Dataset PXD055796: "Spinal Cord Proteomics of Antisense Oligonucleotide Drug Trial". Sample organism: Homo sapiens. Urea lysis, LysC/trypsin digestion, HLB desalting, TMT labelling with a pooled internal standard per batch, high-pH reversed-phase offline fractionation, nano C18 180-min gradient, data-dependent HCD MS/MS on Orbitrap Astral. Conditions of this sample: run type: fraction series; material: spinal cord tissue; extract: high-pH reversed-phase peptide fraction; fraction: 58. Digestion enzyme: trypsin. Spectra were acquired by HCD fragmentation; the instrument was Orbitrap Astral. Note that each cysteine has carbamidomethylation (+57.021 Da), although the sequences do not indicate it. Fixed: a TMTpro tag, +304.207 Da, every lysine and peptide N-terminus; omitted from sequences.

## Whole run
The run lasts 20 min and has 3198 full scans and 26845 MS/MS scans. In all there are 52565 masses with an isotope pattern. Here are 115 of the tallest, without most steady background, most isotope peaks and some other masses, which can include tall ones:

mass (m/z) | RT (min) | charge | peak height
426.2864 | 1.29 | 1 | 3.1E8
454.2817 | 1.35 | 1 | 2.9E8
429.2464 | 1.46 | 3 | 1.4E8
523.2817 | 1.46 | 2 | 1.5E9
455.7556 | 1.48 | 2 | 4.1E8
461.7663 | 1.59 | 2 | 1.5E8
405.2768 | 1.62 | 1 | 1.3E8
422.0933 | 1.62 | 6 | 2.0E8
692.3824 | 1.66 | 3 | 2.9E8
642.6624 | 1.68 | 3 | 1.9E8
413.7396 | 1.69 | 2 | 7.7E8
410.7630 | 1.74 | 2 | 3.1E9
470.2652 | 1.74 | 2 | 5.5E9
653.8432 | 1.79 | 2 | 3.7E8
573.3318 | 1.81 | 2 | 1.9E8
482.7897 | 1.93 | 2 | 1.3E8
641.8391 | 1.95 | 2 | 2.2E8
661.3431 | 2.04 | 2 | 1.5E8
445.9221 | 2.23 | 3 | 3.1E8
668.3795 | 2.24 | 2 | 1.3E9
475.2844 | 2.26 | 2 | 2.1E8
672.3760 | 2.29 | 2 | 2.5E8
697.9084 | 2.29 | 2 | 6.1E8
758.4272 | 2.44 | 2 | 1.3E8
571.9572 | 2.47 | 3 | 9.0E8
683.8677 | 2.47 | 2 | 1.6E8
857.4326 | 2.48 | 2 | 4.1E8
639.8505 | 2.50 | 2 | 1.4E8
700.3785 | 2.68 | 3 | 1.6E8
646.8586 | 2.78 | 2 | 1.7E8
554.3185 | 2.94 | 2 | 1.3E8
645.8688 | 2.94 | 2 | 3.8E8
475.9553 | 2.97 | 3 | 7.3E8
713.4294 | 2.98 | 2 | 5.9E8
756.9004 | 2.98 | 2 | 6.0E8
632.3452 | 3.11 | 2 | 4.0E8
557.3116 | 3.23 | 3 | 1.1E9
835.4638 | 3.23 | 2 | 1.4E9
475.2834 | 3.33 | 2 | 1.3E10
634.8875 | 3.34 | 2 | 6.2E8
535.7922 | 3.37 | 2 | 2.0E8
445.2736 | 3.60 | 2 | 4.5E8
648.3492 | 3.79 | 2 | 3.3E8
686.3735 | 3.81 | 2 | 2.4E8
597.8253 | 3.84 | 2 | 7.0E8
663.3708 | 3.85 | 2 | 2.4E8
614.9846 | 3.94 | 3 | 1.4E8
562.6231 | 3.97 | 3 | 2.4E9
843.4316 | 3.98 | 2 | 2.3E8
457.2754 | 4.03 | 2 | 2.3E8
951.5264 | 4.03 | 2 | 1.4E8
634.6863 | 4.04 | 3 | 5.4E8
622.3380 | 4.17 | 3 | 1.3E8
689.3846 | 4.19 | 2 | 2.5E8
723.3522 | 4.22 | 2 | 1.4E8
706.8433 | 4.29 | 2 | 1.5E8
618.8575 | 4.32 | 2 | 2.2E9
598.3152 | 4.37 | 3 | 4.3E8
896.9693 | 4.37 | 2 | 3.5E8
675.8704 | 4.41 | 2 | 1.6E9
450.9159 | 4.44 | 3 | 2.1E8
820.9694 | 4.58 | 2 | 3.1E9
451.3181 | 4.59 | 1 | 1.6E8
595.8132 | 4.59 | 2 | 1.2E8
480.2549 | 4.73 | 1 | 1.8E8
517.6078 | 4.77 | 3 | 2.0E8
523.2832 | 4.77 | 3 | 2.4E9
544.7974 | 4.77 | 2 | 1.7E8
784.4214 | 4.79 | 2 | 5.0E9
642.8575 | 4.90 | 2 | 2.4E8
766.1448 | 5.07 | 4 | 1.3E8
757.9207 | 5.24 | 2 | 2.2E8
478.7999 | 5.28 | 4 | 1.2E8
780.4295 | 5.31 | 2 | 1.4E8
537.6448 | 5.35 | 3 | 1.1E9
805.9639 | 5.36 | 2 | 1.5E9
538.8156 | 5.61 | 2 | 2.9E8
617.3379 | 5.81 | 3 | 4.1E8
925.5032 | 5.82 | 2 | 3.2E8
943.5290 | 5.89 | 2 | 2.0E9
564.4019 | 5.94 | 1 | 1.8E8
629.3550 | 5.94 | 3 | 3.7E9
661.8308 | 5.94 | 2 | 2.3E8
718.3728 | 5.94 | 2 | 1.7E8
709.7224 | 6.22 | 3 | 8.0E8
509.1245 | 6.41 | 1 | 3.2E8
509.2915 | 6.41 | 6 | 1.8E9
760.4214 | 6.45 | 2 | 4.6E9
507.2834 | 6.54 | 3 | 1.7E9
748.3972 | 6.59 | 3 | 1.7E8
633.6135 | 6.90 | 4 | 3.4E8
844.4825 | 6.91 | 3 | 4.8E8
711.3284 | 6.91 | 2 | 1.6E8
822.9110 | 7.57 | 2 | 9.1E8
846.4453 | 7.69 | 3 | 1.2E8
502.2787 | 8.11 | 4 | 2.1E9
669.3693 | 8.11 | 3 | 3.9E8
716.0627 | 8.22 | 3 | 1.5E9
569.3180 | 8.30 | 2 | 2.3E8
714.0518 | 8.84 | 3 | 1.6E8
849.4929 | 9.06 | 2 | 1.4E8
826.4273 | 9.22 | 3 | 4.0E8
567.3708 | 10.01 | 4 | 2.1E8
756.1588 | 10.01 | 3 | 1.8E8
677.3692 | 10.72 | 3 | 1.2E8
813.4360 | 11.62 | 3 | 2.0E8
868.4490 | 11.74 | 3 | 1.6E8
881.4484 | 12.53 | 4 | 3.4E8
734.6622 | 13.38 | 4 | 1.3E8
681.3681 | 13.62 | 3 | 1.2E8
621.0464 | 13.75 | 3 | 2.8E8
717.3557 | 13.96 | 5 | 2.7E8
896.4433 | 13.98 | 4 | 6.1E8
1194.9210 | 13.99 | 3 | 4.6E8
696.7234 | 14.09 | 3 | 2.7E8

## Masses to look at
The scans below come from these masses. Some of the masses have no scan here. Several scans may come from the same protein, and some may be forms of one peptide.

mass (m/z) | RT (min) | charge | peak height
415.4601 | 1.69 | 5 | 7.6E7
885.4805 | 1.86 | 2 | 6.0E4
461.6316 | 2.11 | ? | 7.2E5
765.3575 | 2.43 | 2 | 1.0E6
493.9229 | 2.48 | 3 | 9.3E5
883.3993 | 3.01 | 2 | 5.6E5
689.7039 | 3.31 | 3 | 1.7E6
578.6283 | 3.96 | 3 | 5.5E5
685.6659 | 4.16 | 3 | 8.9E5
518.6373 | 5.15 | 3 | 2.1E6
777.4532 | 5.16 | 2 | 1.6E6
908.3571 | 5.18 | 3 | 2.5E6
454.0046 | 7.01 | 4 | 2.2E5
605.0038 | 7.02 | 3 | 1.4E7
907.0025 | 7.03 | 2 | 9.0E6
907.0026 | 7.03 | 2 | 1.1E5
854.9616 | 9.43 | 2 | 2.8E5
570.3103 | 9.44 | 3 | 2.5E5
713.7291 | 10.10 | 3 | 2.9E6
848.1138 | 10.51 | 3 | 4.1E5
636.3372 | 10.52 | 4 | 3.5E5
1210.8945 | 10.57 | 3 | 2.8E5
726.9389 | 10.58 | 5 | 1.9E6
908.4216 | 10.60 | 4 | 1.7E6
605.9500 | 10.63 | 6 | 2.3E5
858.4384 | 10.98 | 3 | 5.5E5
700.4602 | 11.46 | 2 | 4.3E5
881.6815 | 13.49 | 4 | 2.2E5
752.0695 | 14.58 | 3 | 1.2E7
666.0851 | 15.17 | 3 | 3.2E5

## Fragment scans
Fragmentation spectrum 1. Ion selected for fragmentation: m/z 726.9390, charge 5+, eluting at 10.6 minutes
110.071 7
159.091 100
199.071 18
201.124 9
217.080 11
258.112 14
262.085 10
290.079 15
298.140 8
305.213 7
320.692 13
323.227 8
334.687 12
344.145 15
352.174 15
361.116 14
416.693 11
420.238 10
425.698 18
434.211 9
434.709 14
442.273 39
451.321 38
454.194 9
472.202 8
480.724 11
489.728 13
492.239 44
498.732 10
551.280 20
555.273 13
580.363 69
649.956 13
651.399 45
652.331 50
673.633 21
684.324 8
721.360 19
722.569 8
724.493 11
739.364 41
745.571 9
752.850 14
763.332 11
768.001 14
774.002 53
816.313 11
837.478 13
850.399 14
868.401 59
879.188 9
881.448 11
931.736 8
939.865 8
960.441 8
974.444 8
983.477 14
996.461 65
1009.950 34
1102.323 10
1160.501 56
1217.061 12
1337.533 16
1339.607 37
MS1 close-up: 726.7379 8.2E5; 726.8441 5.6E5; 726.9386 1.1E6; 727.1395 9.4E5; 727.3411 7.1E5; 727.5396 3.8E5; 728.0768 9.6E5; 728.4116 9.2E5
Interpretation: HPEAEDPSAEHPWCAWDICEAWAEK isolated at M+1 (0.99)
Explained peaks: imm(W) at 159.09, y2 at 580.36, b17^2 at 1160.50, b17^3 at 774.00, y3 at 651.40, b6^2 at 492.24, b1 at 442.27, y1 at 451.32, b15^2 at 1009.95, b15^3 at 673.63, internal CE at 290.08, internal CEA at 361.12, b6 at 983.48, b11^2 at 752.85, y4 at 837.48, b14^3 at 649.96, b3^2 at 334.69, b18^2 at 1217.06, internal PWCAWD at 816.31, internal CE-CO at 262.09, internal PEA at 298.14, b10^2 at 684.32, b21^3 at 931.74, b14^2 at 974.44, whole tag at 305.21, imm(H) at 110.07

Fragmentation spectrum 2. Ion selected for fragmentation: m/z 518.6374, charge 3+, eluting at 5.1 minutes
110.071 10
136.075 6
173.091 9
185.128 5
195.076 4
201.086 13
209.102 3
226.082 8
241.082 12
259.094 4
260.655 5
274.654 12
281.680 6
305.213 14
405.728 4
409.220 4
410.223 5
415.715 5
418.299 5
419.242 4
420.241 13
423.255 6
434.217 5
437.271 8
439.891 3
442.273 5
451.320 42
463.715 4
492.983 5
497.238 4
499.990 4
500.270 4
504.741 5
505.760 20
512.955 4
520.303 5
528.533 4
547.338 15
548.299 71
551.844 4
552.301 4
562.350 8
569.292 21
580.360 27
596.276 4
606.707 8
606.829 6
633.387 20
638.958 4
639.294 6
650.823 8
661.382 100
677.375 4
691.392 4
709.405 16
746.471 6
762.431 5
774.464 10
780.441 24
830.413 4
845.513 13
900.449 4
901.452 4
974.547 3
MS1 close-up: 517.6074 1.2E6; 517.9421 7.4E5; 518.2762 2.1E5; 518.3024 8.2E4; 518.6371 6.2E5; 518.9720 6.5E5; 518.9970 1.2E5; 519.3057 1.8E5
Interpretation: DQLLAEEK (0.99)
Explained peaks: b3 at 661.38, b2 at 548.30, y1 at 451.32, y2 at 580.36, y4 at 780.44, a3 at 633.39, y3 at 709.41, whole tag at 305.21, b5 at 845.51, internal AE at 201.09, b1 at 420.24, internal EE-H2O at 241.08, b4 at 774.46, internal AE-CO at 173.09, y2-H2O at 562.35, y2-H2O^2 at 281.68, a4 at 746.47, internal LA at 185.13, y4-H2O at 762.43, a2 at 520.30, internal EE at 259.09, y3-H2O at 691.39, b6 at 974.55

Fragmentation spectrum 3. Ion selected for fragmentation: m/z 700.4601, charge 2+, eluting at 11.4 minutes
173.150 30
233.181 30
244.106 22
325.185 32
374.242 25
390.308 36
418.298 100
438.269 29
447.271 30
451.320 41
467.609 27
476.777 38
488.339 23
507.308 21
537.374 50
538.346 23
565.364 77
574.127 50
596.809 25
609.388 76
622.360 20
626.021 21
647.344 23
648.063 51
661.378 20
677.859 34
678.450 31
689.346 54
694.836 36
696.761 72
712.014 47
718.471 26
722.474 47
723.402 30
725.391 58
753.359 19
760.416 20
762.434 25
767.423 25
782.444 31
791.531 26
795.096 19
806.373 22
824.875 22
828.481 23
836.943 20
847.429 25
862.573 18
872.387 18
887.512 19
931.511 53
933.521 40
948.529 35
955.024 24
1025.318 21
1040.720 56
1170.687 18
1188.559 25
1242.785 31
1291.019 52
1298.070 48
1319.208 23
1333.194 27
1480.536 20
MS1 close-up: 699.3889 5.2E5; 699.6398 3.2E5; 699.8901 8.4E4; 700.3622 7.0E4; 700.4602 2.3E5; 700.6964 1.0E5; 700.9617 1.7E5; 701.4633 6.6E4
Interpretation: LFIIASK (0.80) or IFLIASK (0.20)
Explained peaks (top candidate): b1 at 418.30, b2 at 565.36, y3 at 609.39, a2 at 537.37, y4 at 722.47, y1 at 451.32, a1 at 390.31, b3 at 678.45, b4 at 791.53, internal FII at 374.24, y2 at 538.35, b5 at 862.57

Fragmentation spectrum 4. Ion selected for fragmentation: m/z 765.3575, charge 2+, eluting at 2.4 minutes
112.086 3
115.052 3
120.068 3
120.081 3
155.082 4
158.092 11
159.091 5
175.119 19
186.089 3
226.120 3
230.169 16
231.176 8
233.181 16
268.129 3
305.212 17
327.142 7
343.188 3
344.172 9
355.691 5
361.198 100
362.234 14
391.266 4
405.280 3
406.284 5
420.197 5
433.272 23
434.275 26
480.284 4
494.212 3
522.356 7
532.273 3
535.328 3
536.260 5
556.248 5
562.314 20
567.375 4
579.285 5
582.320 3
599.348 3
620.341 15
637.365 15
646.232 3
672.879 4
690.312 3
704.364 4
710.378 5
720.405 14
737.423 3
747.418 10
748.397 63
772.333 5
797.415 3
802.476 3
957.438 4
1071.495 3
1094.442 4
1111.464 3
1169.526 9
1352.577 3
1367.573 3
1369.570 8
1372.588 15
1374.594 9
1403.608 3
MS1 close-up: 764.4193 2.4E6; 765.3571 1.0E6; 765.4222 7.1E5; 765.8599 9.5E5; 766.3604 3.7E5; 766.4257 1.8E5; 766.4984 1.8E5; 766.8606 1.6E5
Interpretation: NYQSCPDWR (0.99)
Explained peaks: y2 at 361.20, y1 at 175.12, whole tag at 305.21, y1-NH3 at 158.09, b7 at 1169.53, y2-NH3 at 344.17, b3 at 710.38, imm(W) at 159.09, y4-NH3 at 556.25, b5 at 957.44, y8-NH3 at 1094.44, a1 at 391.27, imm(R-NH3) at 112.09, y8 at 1111.46, b2 at 582.32, y2-H2O at 343.19, b4 at 797.42

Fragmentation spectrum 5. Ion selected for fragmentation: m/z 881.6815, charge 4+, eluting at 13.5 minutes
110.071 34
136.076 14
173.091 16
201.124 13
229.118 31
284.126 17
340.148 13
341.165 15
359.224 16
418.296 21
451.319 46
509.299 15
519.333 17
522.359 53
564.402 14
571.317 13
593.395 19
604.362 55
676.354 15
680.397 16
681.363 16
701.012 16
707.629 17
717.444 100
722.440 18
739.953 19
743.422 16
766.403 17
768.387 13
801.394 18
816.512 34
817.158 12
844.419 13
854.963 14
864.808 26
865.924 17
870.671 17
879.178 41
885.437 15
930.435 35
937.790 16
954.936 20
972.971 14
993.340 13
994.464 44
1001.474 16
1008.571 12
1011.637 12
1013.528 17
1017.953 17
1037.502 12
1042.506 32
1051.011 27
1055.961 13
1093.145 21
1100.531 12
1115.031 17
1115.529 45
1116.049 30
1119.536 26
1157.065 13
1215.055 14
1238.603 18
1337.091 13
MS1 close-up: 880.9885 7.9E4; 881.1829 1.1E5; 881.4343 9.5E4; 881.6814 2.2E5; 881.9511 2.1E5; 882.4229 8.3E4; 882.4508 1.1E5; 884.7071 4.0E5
Interpretation: IGEIVAEMDVPLHCRTEFSTQEEEQLR isolated at M+3 (0.25) or IGEIVAEMDVPLHCRTEFSTQEEEQ[+0.9840]LR isolated at M+2 (0.10) or IGEIVAEMDVPLHCRTEFSTQ[+0.9840]EEEQLR isolated at M+2 (0.10)
Explained peaks (top candidate): b4 at 717.44, b3 at 604.36, imm(H) at 110.07, b5 at 816.51, y9 at 1119.54, b1 at 418.30, b18^3 at 801.39, b13^2 at 854.96

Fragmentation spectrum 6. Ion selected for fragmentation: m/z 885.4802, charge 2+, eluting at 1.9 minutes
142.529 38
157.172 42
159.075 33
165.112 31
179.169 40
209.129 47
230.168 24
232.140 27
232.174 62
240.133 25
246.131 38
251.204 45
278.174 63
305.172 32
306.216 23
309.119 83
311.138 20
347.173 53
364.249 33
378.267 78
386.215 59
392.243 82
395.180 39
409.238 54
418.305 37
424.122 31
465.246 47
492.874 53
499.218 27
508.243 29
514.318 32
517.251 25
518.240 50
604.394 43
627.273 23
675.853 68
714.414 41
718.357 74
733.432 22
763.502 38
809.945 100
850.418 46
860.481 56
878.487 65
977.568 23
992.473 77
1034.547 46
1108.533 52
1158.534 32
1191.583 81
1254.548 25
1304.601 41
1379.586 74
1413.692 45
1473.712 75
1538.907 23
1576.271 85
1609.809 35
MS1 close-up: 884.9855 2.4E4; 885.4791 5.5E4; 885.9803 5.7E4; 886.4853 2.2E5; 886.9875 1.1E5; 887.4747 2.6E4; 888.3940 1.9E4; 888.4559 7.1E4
Interpretation: none found

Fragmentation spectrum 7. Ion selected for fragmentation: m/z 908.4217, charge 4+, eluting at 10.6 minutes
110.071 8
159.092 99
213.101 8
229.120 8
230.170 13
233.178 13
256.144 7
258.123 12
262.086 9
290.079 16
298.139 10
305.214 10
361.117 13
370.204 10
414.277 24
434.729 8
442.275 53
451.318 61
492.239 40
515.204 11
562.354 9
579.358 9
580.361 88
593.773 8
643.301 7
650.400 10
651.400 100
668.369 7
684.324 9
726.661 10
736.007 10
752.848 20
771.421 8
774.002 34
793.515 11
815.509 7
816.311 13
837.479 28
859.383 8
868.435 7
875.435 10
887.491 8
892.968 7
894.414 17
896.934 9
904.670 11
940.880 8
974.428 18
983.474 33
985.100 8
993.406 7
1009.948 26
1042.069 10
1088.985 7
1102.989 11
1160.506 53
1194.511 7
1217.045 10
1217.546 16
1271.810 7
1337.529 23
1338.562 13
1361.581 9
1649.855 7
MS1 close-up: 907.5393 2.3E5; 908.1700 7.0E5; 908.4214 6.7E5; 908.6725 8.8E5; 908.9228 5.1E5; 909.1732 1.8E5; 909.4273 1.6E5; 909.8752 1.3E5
Interpretation: HPEAEDPSAEHPWCAWDICEAWAEK isolated at M+1 (0.99)
Explained peaks: y3 at 651.40, imm(W) at 159.09, y2 at 580.36, y1 at 451.32, b17^2 at 1160.51, b1 at 442.28, b6^2 at 492.24, b17^3 at 774.00, b6 at 983.47, y4 at 837.48, b15^2 at 1009.95, a1 at 414.28, b11^2 at 752.85, b14^2 at 974.43, b13^2 at 894.41, b18^2 isotope at 1217.55, internal CE at 290.08, internal PWCAWD at 816.31, internal CEA at 361.12, internal AW at 258.12, b16^2 at 1102.99, internal PWCA at 515.20, whole tag at 305.21, b4^2 at 370.20, b18^2 at 1217.05, internal PEA at 298.14, b10^2 at 684.32, y2-H2O at 562.35, b20^2 at 1361.58, internal CE-CO at 262.09, b5^2 at 434.73, imm(H) at 110.07, b3 at 668.37, b5 at 868.44

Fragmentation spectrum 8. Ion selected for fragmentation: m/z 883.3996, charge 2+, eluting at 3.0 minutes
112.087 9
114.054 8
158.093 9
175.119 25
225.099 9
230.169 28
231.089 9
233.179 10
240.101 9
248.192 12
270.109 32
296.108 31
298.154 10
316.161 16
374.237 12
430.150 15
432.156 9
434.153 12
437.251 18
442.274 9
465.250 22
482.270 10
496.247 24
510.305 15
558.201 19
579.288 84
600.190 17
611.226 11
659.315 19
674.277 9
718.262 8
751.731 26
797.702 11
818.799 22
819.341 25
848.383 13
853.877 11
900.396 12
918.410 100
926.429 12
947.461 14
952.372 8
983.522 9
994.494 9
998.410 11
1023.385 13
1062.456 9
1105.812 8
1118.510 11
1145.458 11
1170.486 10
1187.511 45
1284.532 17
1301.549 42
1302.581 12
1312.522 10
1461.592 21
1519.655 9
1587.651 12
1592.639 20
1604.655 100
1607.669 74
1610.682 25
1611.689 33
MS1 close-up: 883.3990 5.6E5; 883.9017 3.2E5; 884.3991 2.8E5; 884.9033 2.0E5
Interpretation: CNPGDVCYYASR (0.99)
Explained peaks: y7 at 918.41, b2 at 579.29, y10 at 1187.51, y11 at 1301.55, internal PGD at 270.11, y6 at 819.34, y1 at 175.12, y4 at 496.25, b1 at 465.25, y5 at 659.32, internal CYYA at 558.20, a1 at 437.25, y11-NH3 at 1284.53, y3-NH3 at 316.16, b6 at 947.46, b5 at 848.38, y7-H2O at 900.40, y10-NH3 at 1170.49, y1-NH3 at 158.09, internal GDVC at 432.16, imm(R-NH3) at 112.09

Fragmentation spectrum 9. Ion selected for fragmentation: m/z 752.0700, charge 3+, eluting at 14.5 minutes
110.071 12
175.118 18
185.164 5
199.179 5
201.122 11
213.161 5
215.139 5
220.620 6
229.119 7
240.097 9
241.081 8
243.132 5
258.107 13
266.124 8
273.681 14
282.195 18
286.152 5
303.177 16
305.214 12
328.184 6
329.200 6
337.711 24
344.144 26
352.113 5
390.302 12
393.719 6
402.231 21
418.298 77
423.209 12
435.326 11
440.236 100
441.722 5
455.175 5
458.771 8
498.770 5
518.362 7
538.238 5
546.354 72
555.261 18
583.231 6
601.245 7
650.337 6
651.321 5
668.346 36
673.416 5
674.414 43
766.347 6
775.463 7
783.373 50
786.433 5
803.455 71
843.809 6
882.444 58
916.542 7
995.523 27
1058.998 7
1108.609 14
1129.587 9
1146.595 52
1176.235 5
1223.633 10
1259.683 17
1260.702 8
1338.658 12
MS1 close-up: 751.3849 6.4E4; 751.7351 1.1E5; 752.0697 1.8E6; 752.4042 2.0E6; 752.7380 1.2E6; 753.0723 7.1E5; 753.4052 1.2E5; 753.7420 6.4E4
Interpretation: LQQELDDLLVDLDHQR (0.99)
Explained peaks: y3 at 440.24, b1 at 418.30, b2 at 546.35, b4 at 803.46, y7 at 882.44, b7 at 1146.60, y6 at 783.37, b3 at 674.41, y5 at 668.35, y8 at 995.52, internal LDD at 344.14, y4 at 555.26, y1 at 175.12, b8 at 1259.68, y2 at 303.18, y9 at 1108.61, internal QE at 258.11, y11 at 1338.66, whole tag at 305.21, y3-NH3 at 423.21, imm(H) at 110.07, a1 at 390.30, internal LD-CO at 201.12, y10 at 1223.63, internal QE-H2O at 240.10, internal HQ at 266.12, b5 at 916.54, a4 at 775.46, internal LD at 229.12, a2 at 518.36, y6-NH3 at 766.35, internal LVD at 328.18, y3^2 at 220.62, y5-H2O at 650.34, internal LV at 213.16, internal EL at 243.13, internal EL-CO at 215.14, internal LV-CO at 185.16, b4-NH3 at 786.43, y2-NH3 at 286.15, y5-NH3 at 651.32, y4-NH3 at 538.24, y7^2 at 441.72

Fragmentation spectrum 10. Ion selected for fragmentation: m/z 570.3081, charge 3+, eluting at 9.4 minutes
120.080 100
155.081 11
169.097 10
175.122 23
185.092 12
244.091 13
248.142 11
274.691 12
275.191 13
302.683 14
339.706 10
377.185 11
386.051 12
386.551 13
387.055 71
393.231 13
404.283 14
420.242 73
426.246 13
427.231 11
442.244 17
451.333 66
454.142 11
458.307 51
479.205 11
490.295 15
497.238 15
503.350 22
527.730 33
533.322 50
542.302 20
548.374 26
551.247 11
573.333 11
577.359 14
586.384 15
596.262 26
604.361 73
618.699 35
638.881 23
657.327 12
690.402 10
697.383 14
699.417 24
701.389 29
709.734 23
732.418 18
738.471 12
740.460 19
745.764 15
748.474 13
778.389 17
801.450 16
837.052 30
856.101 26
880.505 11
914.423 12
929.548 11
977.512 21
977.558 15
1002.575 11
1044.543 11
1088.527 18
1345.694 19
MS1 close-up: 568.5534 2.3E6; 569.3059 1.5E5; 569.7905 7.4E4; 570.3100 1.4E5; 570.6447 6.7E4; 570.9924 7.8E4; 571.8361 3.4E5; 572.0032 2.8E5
Interpretation: DIAQFEQDGILR (0.99)
Explained peaks: imm(F) at 120.08, b3 at 604.36, b1 at 420.24, y4 at 458.31, b2 at 533.32, y6 at 701.39, y1 at 175.12, y8 at 977.51, b4 at 732.42, y9-NH3 at 1088.53, y5 at 573.33

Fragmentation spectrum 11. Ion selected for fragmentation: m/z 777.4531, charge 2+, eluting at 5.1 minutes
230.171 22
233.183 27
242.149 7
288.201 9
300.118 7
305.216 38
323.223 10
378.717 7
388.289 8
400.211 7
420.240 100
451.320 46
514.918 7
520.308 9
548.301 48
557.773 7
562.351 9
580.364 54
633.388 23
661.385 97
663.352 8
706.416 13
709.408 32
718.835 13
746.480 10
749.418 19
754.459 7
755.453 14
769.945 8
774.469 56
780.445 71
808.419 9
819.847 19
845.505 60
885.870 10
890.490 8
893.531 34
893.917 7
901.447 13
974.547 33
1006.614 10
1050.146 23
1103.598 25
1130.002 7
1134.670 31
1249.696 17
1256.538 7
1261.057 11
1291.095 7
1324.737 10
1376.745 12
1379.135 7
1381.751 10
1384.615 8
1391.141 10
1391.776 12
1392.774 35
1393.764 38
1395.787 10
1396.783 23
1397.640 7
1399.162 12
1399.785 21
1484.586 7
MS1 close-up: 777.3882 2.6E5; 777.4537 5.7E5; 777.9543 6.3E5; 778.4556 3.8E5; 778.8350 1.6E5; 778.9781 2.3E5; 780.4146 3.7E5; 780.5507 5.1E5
Same neutral mass as scan 2, in a different charge state and at about the same time. The peaks in common include scan 2's b3, b4, b5, b6, y1, y2, y3 and y4.
Interpretation: DQLLAEEK (0.99)
Explained peaks: b1 at 420.24, b3 at 661.39, y4 at 780.45, b5 at 845.51, b4 at 774.47, y2 at 580.36, b2 at 548.30, y1 at 451.32, whole tag at 305.22, y5 at 893.53, b6 at 974.55, y3 at 709.41, y7 at 1134.67, b7 at 1103.60, a3 at 633.39, y6 at 1006.61, y2-H2O at 562.35, a2 at 520.31, internal QL at 242.15

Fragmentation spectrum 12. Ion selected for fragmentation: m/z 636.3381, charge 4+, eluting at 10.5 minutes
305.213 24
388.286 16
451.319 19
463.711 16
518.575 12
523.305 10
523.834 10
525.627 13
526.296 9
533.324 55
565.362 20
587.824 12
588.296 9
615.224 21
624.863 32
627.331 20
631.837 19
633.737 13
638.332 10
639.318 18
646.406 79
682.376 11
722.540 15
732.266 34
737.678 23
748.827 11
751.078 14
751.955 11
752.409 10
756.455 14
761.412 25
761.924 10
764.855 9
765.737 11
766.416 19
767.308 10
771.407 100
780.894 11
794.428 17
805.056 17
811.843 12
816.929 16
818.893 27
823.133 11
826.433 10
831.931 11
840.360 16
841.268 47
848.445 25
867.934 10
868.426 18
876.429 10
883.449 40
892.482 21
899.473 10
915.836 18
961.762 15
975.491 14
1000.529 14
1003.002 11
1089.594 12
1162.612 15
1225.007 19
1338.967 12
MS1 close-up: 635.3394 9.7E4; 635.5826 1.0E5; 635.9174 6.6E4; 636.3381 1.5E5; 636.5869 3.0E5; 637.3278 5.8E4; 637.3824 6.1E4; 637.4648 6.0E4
Interpretation: LDLMDEGTDARDVLENK (0.99)
Explained peaks: b3 at 646.41, b2 at 533.32, y13^2 at 883.45, y8^2 at 624.86, b12^2 at 818.89, y11^2 at 761.41, whole tag at 305.21, b5 at 892.48, y2 at 565.36, precursor-H2O^4 at 631.84, y1 at 451.32, b13^2 at 868.43, y12-H2O^2 at 816.93, y9^2 at 682.38, y11-H2O^2 at 752.41

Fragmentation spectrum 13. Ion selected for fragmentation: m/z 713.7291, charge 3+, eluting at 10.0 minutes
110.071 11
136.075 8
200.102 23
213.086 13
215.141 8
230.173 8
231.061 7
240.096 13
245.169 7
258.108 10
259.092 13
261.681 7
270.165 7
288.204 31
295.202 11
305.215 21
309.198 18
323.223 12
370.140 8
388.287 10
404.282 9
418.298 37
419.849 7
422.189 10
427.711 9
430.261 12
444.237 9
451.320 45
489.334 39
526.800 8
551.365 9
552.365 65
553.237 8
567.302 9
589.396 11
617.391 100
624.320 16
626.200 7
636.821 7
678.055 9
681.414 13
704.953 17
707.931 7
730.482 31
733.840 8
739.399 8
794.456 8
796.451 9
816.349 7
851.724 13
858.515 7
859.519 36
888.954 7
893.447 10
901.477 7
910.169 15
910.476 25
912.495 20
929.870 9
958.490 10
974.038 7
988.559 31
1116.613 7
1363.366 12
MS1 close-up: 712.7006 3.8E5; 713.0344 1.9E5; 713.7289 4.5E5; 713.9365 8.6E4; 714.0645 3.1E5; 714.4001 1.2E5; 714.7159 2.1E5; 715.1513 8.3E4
Interpretation: IAQLEEQLDNETK (0.99)
Explained peaks: b3 at 617.39, y2 at 552.37, y1 at 451.32, b2 at 489.33, b1 at 418.30, b5 at 859.52, b6 at 988.56, b4 at 730.48, y5 at 910.48, internal AQ at 200.10, whole tag at 305.22, y3 at 681.41, internal EQ-H2O at 240.10, internal EE at 259.09, a3 at 589.40, internal EQ at 258.11, y5-NH3 at 893.45, y7-H2O^2 at 567.30, b7 at 1116.61

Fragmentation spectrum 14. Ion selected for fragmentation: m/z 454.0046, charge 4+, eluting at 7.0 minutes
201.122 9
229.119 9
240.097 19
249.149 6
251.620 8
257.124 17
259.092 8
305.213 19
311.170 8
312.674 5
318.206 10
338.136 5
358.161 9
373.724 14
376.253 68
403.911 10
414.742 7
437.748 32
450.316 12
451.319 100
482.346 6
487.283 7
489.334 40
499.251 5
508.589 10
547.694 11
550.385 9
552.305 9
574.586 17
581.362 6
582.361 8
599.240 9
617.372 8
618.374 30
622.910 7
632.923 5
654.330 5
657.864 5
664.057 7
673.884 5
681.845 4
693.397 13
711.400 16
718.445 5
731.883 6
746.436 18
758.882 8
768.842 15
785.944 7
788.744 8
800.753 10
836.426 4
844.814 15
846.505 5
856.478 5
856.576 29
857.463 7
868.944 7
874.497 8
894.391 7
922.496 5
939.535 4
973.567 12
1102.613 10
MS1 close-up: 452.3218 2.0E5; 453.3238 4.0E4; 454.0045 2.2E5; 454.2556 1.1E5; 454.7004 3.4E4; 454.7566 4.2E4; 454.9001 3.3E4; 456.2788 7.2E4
Interpretation: ALEQQVEEMK (0.99)
Explained peaks: y1 at 451.32, b1 at 376.25, b2 at 489.33, b3 at 618.37, whole tag at 305.21, b4 at 746.44, internal QQ at 257.12, y3 at 711.40, y3-H2O at 693.40, b6 at 973.57, b7 at 1102.61, internal VEE at 358.16, internal VE-CO at 201.12, internal VE at 229.12, y2 at 582.36, internal EE at 259.09, b5 at 874.50, b5-NH3 at 857.46, y8-NH3^2 at 654.33, a4 at 718.45, a5 at 846.51, y5-NH3 at 922.50, internal LEQQ at 499.25, b5-H2O at 856.48

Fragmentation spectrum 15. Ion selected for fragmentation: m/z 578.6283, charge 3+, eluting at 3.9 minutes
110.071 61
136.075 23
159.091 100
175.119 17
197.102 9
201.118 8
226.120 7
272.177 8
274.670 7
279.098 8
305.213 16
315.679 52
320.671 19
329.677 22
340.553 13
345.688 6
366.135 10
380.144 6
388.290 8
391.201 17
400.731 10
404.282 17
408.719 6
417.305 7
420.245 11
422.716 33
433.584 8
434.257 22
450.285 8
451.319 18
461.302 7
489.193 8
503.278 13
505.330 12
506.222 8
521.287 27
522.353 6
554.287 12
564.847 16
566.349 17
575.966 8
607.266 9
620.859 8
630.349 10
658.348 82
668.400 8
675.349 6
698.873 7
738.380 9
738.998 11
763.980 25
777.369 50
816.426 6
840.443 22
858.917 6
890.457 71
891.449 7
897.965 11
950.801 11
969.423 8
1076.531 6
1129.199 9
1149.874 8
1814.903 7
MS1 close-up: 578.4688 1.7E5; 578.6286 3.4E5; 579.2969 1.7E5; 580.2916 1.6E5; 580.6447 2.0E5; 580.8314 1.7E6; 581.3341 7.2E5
Interpretation: ESHWIGLTDSER (0.99)
Explained peaks: imm(W) at 159.09, b3 at 658.35, y8 at 890.46, imm(H) at 110.07, y7 at 777.37, b4^2 at 422.72, b2 at 521.29, b3^2 at 329.68, b1 at 434.26, b3-H2O^2 at 320.67, y1 at 175.12, whole tag at 305.21, b2-H2O at 503.28, a3 at 630.35, y5 at 607.27, y4-NH3 at 489.19, y4 at 506.22, y9 at 1076.53

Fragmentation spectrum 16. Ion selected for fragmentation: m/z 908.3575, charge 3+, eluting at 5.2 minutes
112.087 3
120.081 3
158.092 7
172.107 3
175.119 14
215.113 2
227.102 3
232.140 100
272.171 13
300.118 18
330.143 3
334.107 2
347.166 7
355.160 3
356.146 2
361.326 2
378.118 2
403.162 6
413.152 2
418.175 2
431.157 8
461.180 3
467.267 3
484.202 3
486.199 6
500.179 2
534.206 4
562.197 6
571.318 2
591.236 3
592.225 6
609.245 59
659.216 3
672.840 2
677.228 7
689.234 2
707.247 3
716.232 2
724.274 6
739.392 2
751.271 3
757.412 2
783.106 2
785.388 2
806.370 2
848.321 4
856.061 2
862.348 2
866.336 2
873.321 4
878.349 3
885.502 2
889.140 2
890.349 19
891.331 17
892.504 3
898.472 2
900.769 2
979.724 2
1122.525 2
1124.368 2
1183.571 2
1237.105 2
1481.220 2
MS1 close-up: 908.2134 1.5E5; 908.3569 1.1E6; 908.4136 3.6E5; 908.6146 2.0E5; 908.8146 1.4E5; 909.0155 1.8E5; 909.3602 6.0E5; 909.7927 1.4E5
Interpretation: no peptide assigned

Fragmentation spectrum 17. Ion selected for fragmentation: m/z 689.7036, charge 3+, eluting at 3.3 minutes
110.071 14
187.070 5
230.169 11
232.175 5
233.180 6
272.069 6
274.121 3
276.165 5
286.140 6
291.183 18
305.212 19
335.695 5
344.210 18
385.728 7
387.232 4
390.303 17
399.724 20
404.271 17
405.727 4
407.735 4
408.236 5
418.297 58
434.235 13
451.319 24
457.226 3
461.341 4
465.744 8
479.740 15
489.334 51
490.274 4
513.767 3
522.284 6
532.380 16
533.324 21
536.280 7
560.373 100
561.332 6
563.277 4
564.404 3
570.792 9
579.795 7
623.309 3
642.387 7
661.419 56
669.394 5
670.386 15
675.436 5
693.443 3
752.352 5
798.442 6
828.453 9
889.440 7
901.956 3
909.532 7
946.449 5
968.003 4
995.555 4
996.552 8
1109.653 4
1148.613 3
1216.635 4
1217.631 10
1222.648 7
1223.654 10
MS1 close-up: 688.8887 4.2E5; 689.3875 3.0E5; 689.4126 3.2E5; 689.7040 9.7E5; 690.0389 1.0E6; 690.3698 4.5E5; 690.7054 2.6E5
Interpretation: VEHQCLSSEELK (0.99)
Explained peaks: y1 at 451.32, b2 at 533.32, b4^2 at 399.72, whole tag at 305.21, b5^2 at 479.74, b3 at 670.39, imm(H) at 110.07, b7-H2O^2 at 570.79, y6 at 996.55, b7^2 at 579.80, y5 at 909.53, a3 at 642.39, b6^2 at 536.28, b4 at 798.44, b3^2 at 335.70, b10^2 at 752.35, y3-H2O at 675.44, y6-NH3^2 at 490.27, y7 at 1109.65, y3 at 693.44, y2 at 564.40, b8^2 at 623.31

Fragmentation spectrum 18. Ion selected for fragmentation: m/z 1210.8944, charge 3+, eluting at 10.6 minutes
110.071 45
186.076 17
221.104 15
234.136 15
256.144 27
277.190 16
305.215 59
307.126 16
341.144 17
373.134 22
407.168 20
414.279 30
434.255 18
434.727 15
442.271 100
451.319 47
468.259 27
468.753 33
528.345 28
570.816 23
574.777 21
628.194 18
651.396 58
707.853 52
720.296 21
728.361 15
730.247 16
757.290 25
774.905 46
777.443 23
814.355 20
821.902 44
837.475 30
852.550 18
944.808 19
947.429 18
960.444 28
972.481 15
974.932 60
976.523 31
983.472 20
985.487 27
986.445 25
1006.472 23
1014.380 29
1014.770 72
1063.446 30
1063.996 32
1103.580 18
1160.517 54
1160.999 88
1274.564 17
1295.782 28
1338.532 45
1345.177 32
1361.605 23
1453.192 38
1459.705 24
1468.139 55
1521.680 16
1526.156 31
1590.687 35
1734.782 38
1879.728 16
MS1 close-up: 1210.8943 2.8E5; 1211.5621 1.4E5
Interpretation: HPEAEDPSAEHPWCAWDICEAWAEK isolated at M+1 (0.90)
Explained peaks: b1 at 442.27, whole tag at 305.22, y3 at 651.40, y1 at 451.32, imm(H) at 110.07, y4 at 837.48, a1 at 414.28, b6 at 983.47, b5^2 at 434.73

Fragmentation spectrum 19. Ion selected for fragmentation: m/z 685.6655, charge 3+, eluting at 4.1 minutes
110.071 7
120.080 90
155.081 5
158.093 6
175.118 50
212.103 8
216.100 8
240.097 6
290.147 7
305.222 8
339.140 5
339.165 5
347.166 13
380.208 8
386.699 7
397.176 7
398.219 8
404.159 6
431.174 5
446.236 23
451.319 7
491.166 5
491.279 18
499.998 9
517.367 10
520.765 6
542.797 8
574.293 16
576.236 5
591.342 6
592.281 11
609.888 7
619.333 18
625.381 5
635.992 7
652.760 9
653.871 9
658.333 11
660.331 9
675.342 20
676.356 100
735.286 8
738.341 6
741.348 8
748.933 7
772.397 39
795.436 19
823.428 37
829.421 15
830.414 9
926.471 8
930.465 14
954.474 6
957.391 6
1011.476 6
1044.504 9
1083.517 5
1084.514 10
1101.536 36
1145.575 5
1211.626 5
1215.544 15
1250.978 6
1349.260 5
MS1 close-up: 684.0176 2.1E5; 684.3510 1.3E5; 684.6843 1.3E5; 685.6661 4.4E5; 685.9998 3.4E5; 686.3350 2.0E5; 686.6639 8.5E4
Interpretation: GEQGFMGNTGPTGAVGDR (0.99)
Explained peaks: b4 at 676.36, imm(F) at 120.08, y1 at 175.12, y8 at 772.40, b5 at 823.43, y12 at 1101.54, y4 at 446.24, y7 at 675.34, a5 at 795.44, b3 at 619.33, b2 at 491.28, y6 at 574.29, y9 at 829.42, y13-NH3 at 1215.54, y10 at 930.47, y3 at 347.17, y12-NH3 at 1084.51, y11 at 1044.50, a6 at 926.47, internal NT at 216.10, y8^2 at 386.70, y2 at 290.15, a3 at 591.34, b7 at 1011.48, internal MGNT at 404.16, b6 at 954.47, y1-NH3 at 158.09, internal GP at 155.08, y12-H2O at 1083.52

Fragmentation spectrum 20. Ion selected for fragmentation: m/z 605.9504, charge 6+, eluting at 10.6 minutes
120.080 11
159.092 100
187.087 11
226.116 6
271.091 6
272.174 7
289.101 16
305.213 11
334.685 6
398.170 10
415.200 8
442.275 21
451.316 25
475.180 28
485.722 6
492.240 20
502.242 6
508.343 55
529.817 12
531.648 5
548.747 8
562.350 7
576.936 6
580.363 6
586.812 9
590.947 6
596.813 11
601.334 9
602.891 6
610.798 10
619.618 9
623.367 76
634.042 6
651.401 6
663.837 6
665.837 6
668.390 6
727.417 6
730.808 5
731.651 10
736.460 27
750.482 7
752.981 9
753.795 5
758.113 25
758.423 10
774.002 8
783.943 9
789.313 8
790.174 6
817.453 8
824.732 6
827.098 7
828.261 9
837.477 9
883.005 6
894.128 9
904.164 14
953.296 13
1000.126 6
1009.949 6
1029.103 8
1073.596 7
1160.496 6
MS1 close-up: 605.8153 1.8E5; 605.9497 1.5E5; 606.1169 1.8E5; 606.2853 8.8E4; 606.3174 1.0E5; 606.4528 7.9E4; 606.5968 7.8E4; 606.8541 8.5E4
Interpretation: HPEAEDPSAEHPWCAWDICEAWAEK isolated at M+1 (0.90)
Explained peaks: imm(W) at 159.09, y1 at 451.32, b1 at 442.28, b6^2 at 492.24, whole tag at 305.21, b9-H2O^2 at 610.80, y4 at 837.48, b17^3 at 774.00, y2-H2O at 562.35, b15^2 at 1009.95, y3 at 651.40, b3^2 at 334.69, b17^2 at 1160.50, y2 at 580.36, b11^3 at 502.24

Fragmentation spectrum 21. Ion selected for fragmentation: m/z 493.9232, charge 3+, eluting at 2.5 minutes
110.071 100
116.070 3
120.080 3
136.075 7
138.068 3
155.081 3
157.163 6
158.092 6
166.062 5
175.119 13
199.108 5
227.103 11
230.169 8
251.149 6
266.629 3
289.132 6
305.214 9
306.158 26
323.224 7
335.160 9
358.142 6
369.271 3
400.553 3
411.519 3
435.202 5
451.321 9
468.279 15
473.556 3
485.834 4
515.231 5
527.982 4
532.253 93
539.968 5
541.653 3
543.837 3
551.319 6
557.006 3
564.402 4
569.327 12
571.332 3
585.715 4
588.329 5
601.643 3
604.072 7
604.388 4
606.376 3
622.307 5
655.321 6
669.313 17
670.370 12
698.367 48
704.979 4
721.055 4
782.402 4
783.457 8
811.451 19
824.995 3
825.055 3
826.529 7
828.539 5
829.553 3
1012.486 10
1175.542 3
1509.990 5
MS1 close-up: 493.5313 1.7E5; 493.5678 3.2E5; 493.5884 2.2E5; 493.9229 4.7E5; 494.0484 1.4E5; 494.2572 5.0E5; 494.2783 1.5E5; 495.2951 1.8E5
Interpretation: YTEIHPEMR (0.99)
Explained peaks: imm(H) at 110.07, y4 at 532.25, b3 at 698.37, y2 at 306.16, b4 at 811.45, y5 at 669.31, b1 at 468.28, y1 at 175.12, a3 at 670.37, b2 at 569.33, internal PE at 227.10, y8 at 1012.49, whole tag at 305.21, y5^2 at 335.16, a4 at 783.46, imm(Y) at 136.08, internal IH at 251.15, internal PEM at 358.14, y1-NH3 at 158.09, y2-NH3 at 289.13, b2-H2O at 551.32, internal PE-CO at 199.11, y4-NH3 at 515.23, y3 at 435.20, y6 at 782.40, y4^2 at 266.63

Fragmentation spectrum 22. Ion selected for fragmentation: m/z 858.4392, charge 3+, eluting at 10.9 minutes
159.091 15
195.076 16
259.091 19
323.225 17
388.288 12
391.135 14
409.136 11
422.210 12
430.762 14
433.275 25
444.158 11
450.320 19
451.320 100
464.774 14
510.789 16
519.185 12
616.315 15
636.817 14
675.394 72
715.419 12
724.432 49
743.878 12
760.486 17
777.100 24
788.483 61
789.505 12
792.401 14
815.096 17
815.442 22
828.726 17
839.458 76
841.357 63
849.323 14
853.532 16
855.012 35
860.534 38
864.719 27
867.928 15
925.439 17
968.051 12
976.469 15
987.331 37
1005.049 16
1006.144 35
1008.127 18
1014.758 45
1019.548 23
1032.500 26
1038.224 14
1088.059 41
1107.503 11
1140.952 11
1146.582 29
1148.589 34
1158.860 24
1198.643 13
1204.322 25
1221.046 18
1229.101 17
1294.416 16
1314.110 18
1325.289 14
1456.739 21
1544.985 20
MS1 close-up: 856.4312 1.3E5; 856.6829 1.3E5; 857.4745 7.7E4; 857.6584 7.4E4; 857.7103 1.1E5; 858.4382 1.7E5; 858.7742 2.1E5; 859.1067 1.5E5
Interpretation: QLELACETQEEVDSWK (0.99)
Explained peaks: y1 at 451.32, y4 at 839.46, b3 at 675.39, b4 at 788.48, y3 at 724.43, b7 at 1148.59, b1 at 433.28, b6 at 1019.55, a4 at 760.49, imm(W) at 159.09, internal CETQ at 519.19

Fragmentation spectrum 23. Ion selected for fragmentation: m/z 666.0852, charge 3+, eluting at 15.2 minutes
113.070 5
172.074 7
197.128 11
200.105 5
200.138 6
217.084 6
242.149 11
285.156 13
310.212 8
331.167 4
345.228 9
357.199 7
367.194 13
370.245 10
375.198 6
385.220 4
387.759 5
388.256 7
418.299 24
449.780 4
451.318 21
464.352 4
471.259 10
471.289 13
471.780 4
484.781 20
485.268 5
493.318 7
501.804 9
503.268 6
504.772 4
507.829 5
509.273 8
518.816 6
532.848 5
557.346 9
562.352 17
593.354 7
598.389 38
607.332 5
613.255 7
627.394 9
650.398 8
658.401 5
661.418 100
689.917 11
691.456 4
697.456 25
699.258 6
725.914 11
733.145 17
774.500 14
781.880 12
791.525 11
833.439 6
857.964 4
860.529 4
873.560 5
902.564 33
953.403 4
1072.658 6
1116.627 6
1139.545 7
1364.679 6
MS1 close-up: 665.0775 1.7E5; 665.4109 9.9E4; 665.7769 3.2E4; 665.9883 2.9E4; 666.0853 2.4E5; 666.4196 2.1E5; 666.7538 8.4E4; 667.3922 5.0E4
Interpretation: ISGVLQLGNIVFK (0.99)
Explained peaks: b4 at 661.42, y2 at 598.39, b6 at 902.56, y3 at 697.46, b1 at 418.30, y1 at 451.32, b3 at 562.35, b5 at 774.50, internal LGN at 285.16, internal LQ at 242.15, b8 at 1072.66

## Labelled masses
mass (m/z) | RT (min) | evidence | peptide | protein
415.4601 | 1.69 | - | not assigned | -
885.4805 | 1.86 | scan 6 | not assigned | -
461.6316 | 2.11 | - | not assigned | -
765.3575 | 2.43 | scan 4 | NYQSCPDWR | CD38
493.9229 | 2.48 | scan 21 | YTEIHPEMR | CD38
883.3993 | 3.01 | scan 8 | CNPGDVCYYASR | COL4A2
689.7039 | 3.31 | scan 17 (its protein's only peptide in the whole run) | VEHQCLSSEELK | PIPOX (rests on one peptide)
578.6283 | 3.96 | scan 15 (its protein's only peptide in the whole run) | ESHWIGLTDSER | COLEC12 (rests on one peptide)
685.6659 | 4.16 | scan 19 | GEQGFMGNTGPTGAVGDR | COL4A2
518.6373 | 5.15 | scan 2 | DQLLAEEK | MYH9 (or a close relative)
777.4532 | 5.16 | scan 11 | DQLLAEEK | MYH9 (or a close relative)
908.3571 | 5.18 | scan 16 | not assigned | -
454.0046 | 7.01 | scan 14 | ALEQQVEEMK | MYH9
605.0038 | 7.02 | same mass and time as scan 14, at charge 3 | ALEQQVEEMK | MYH9
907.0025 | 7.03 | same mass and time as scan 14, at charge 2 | ALEQQVEEMK | MYH9
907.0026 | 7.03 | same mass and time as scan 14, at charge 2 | ALEQQVEEMK | MYH9
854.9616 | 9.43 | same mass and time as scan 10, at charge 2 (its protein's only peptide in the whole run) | DIAQFEQDGILR | OSBPL5 (rests on one peptide)
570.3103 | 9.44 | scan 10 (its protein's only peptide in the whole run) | DIAQFEQDGILR | OSBPL5 (rests on one peptide)
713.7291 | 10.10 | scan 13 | IAQLEEQLDNETK | MYH9
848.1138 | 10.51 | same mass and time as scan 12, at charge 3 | LDLMDEGTDARDVLENK | DNM1 (or a close relative)
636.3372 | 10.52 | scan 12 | LDLMDEGTDARDVLENK | DNM1 (or a close relative)
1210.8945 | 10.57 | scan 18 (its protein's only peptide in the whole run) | HPEAEDPSAEHPWCAWDICEAWAEK isolated at M+1 | GNL1 (rests on one peptide)
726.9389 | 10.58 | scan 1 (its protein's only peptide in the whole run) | HPEAEDPSAEHPWCAWDICEAWAEK isolated at M+1 | GNL1 (rests on one peptide)
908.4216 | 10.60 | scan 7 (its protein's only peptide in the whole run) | HPEAEDPSAEHPWCAWDICEAWAEK isolated at M+1 | GNL1 (rests on one peptide)
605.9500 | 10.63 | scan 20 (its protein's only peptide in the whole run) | HPEAEDPSAEHPWCAWDICEAWAEK isolated at M+1 | GNL1 (rests on one peptide)
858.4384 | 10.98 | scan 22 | QLELACETQEEVDSWK | DNM1
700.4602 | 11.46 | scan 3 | LFIIASK (I or L uncertain) | GPI (or a close relative)
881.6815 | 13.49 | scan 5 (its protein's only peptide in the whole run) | IGEIVAEMDVPLHCRTEFSTQEEEQLR isolated at M+3 (only a guess) | PHYHD1, if the peptide is right (rests on one peptide)
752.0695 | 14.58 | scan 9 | LQQELDDLLVDLDHQR | MYH9
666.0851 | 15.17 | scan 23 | ISGVLQLGNIVFK | MYH9

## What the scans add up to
- Scans 2, 9, 11, 13, 14 and 23: 5 peptides of Myosin-9 (MYH9, P35579). These scans cover residues 343-355, 1418-1433, 1447-1454, 1529-1538 and 1816-1828 of its 1960 residues. 1 of the peptides could also come from a close relative.
- Scans 4 and 21: 2 peptides of ADP-ribosyl cyclase/cyclic ADP-ribose hydrolase 1 (CD38, P28907). These scans cover residues 70-78 and 169-177 of its 300 residues.
- Scans 8 and 19: 2 peptides of Collagen alpha-2(IV) chain (COL4A2, P08572). These scans cover residues 1350-1367 and 1549-1560 of its 1712 residues.
- Scans 12 and 22: 2 peptides of Dynamin-1 (DNM1, Q05193). These scans cover residues 207-223 and 602-617 of its 864 residues. 1 of the peptides could also come from a close relative.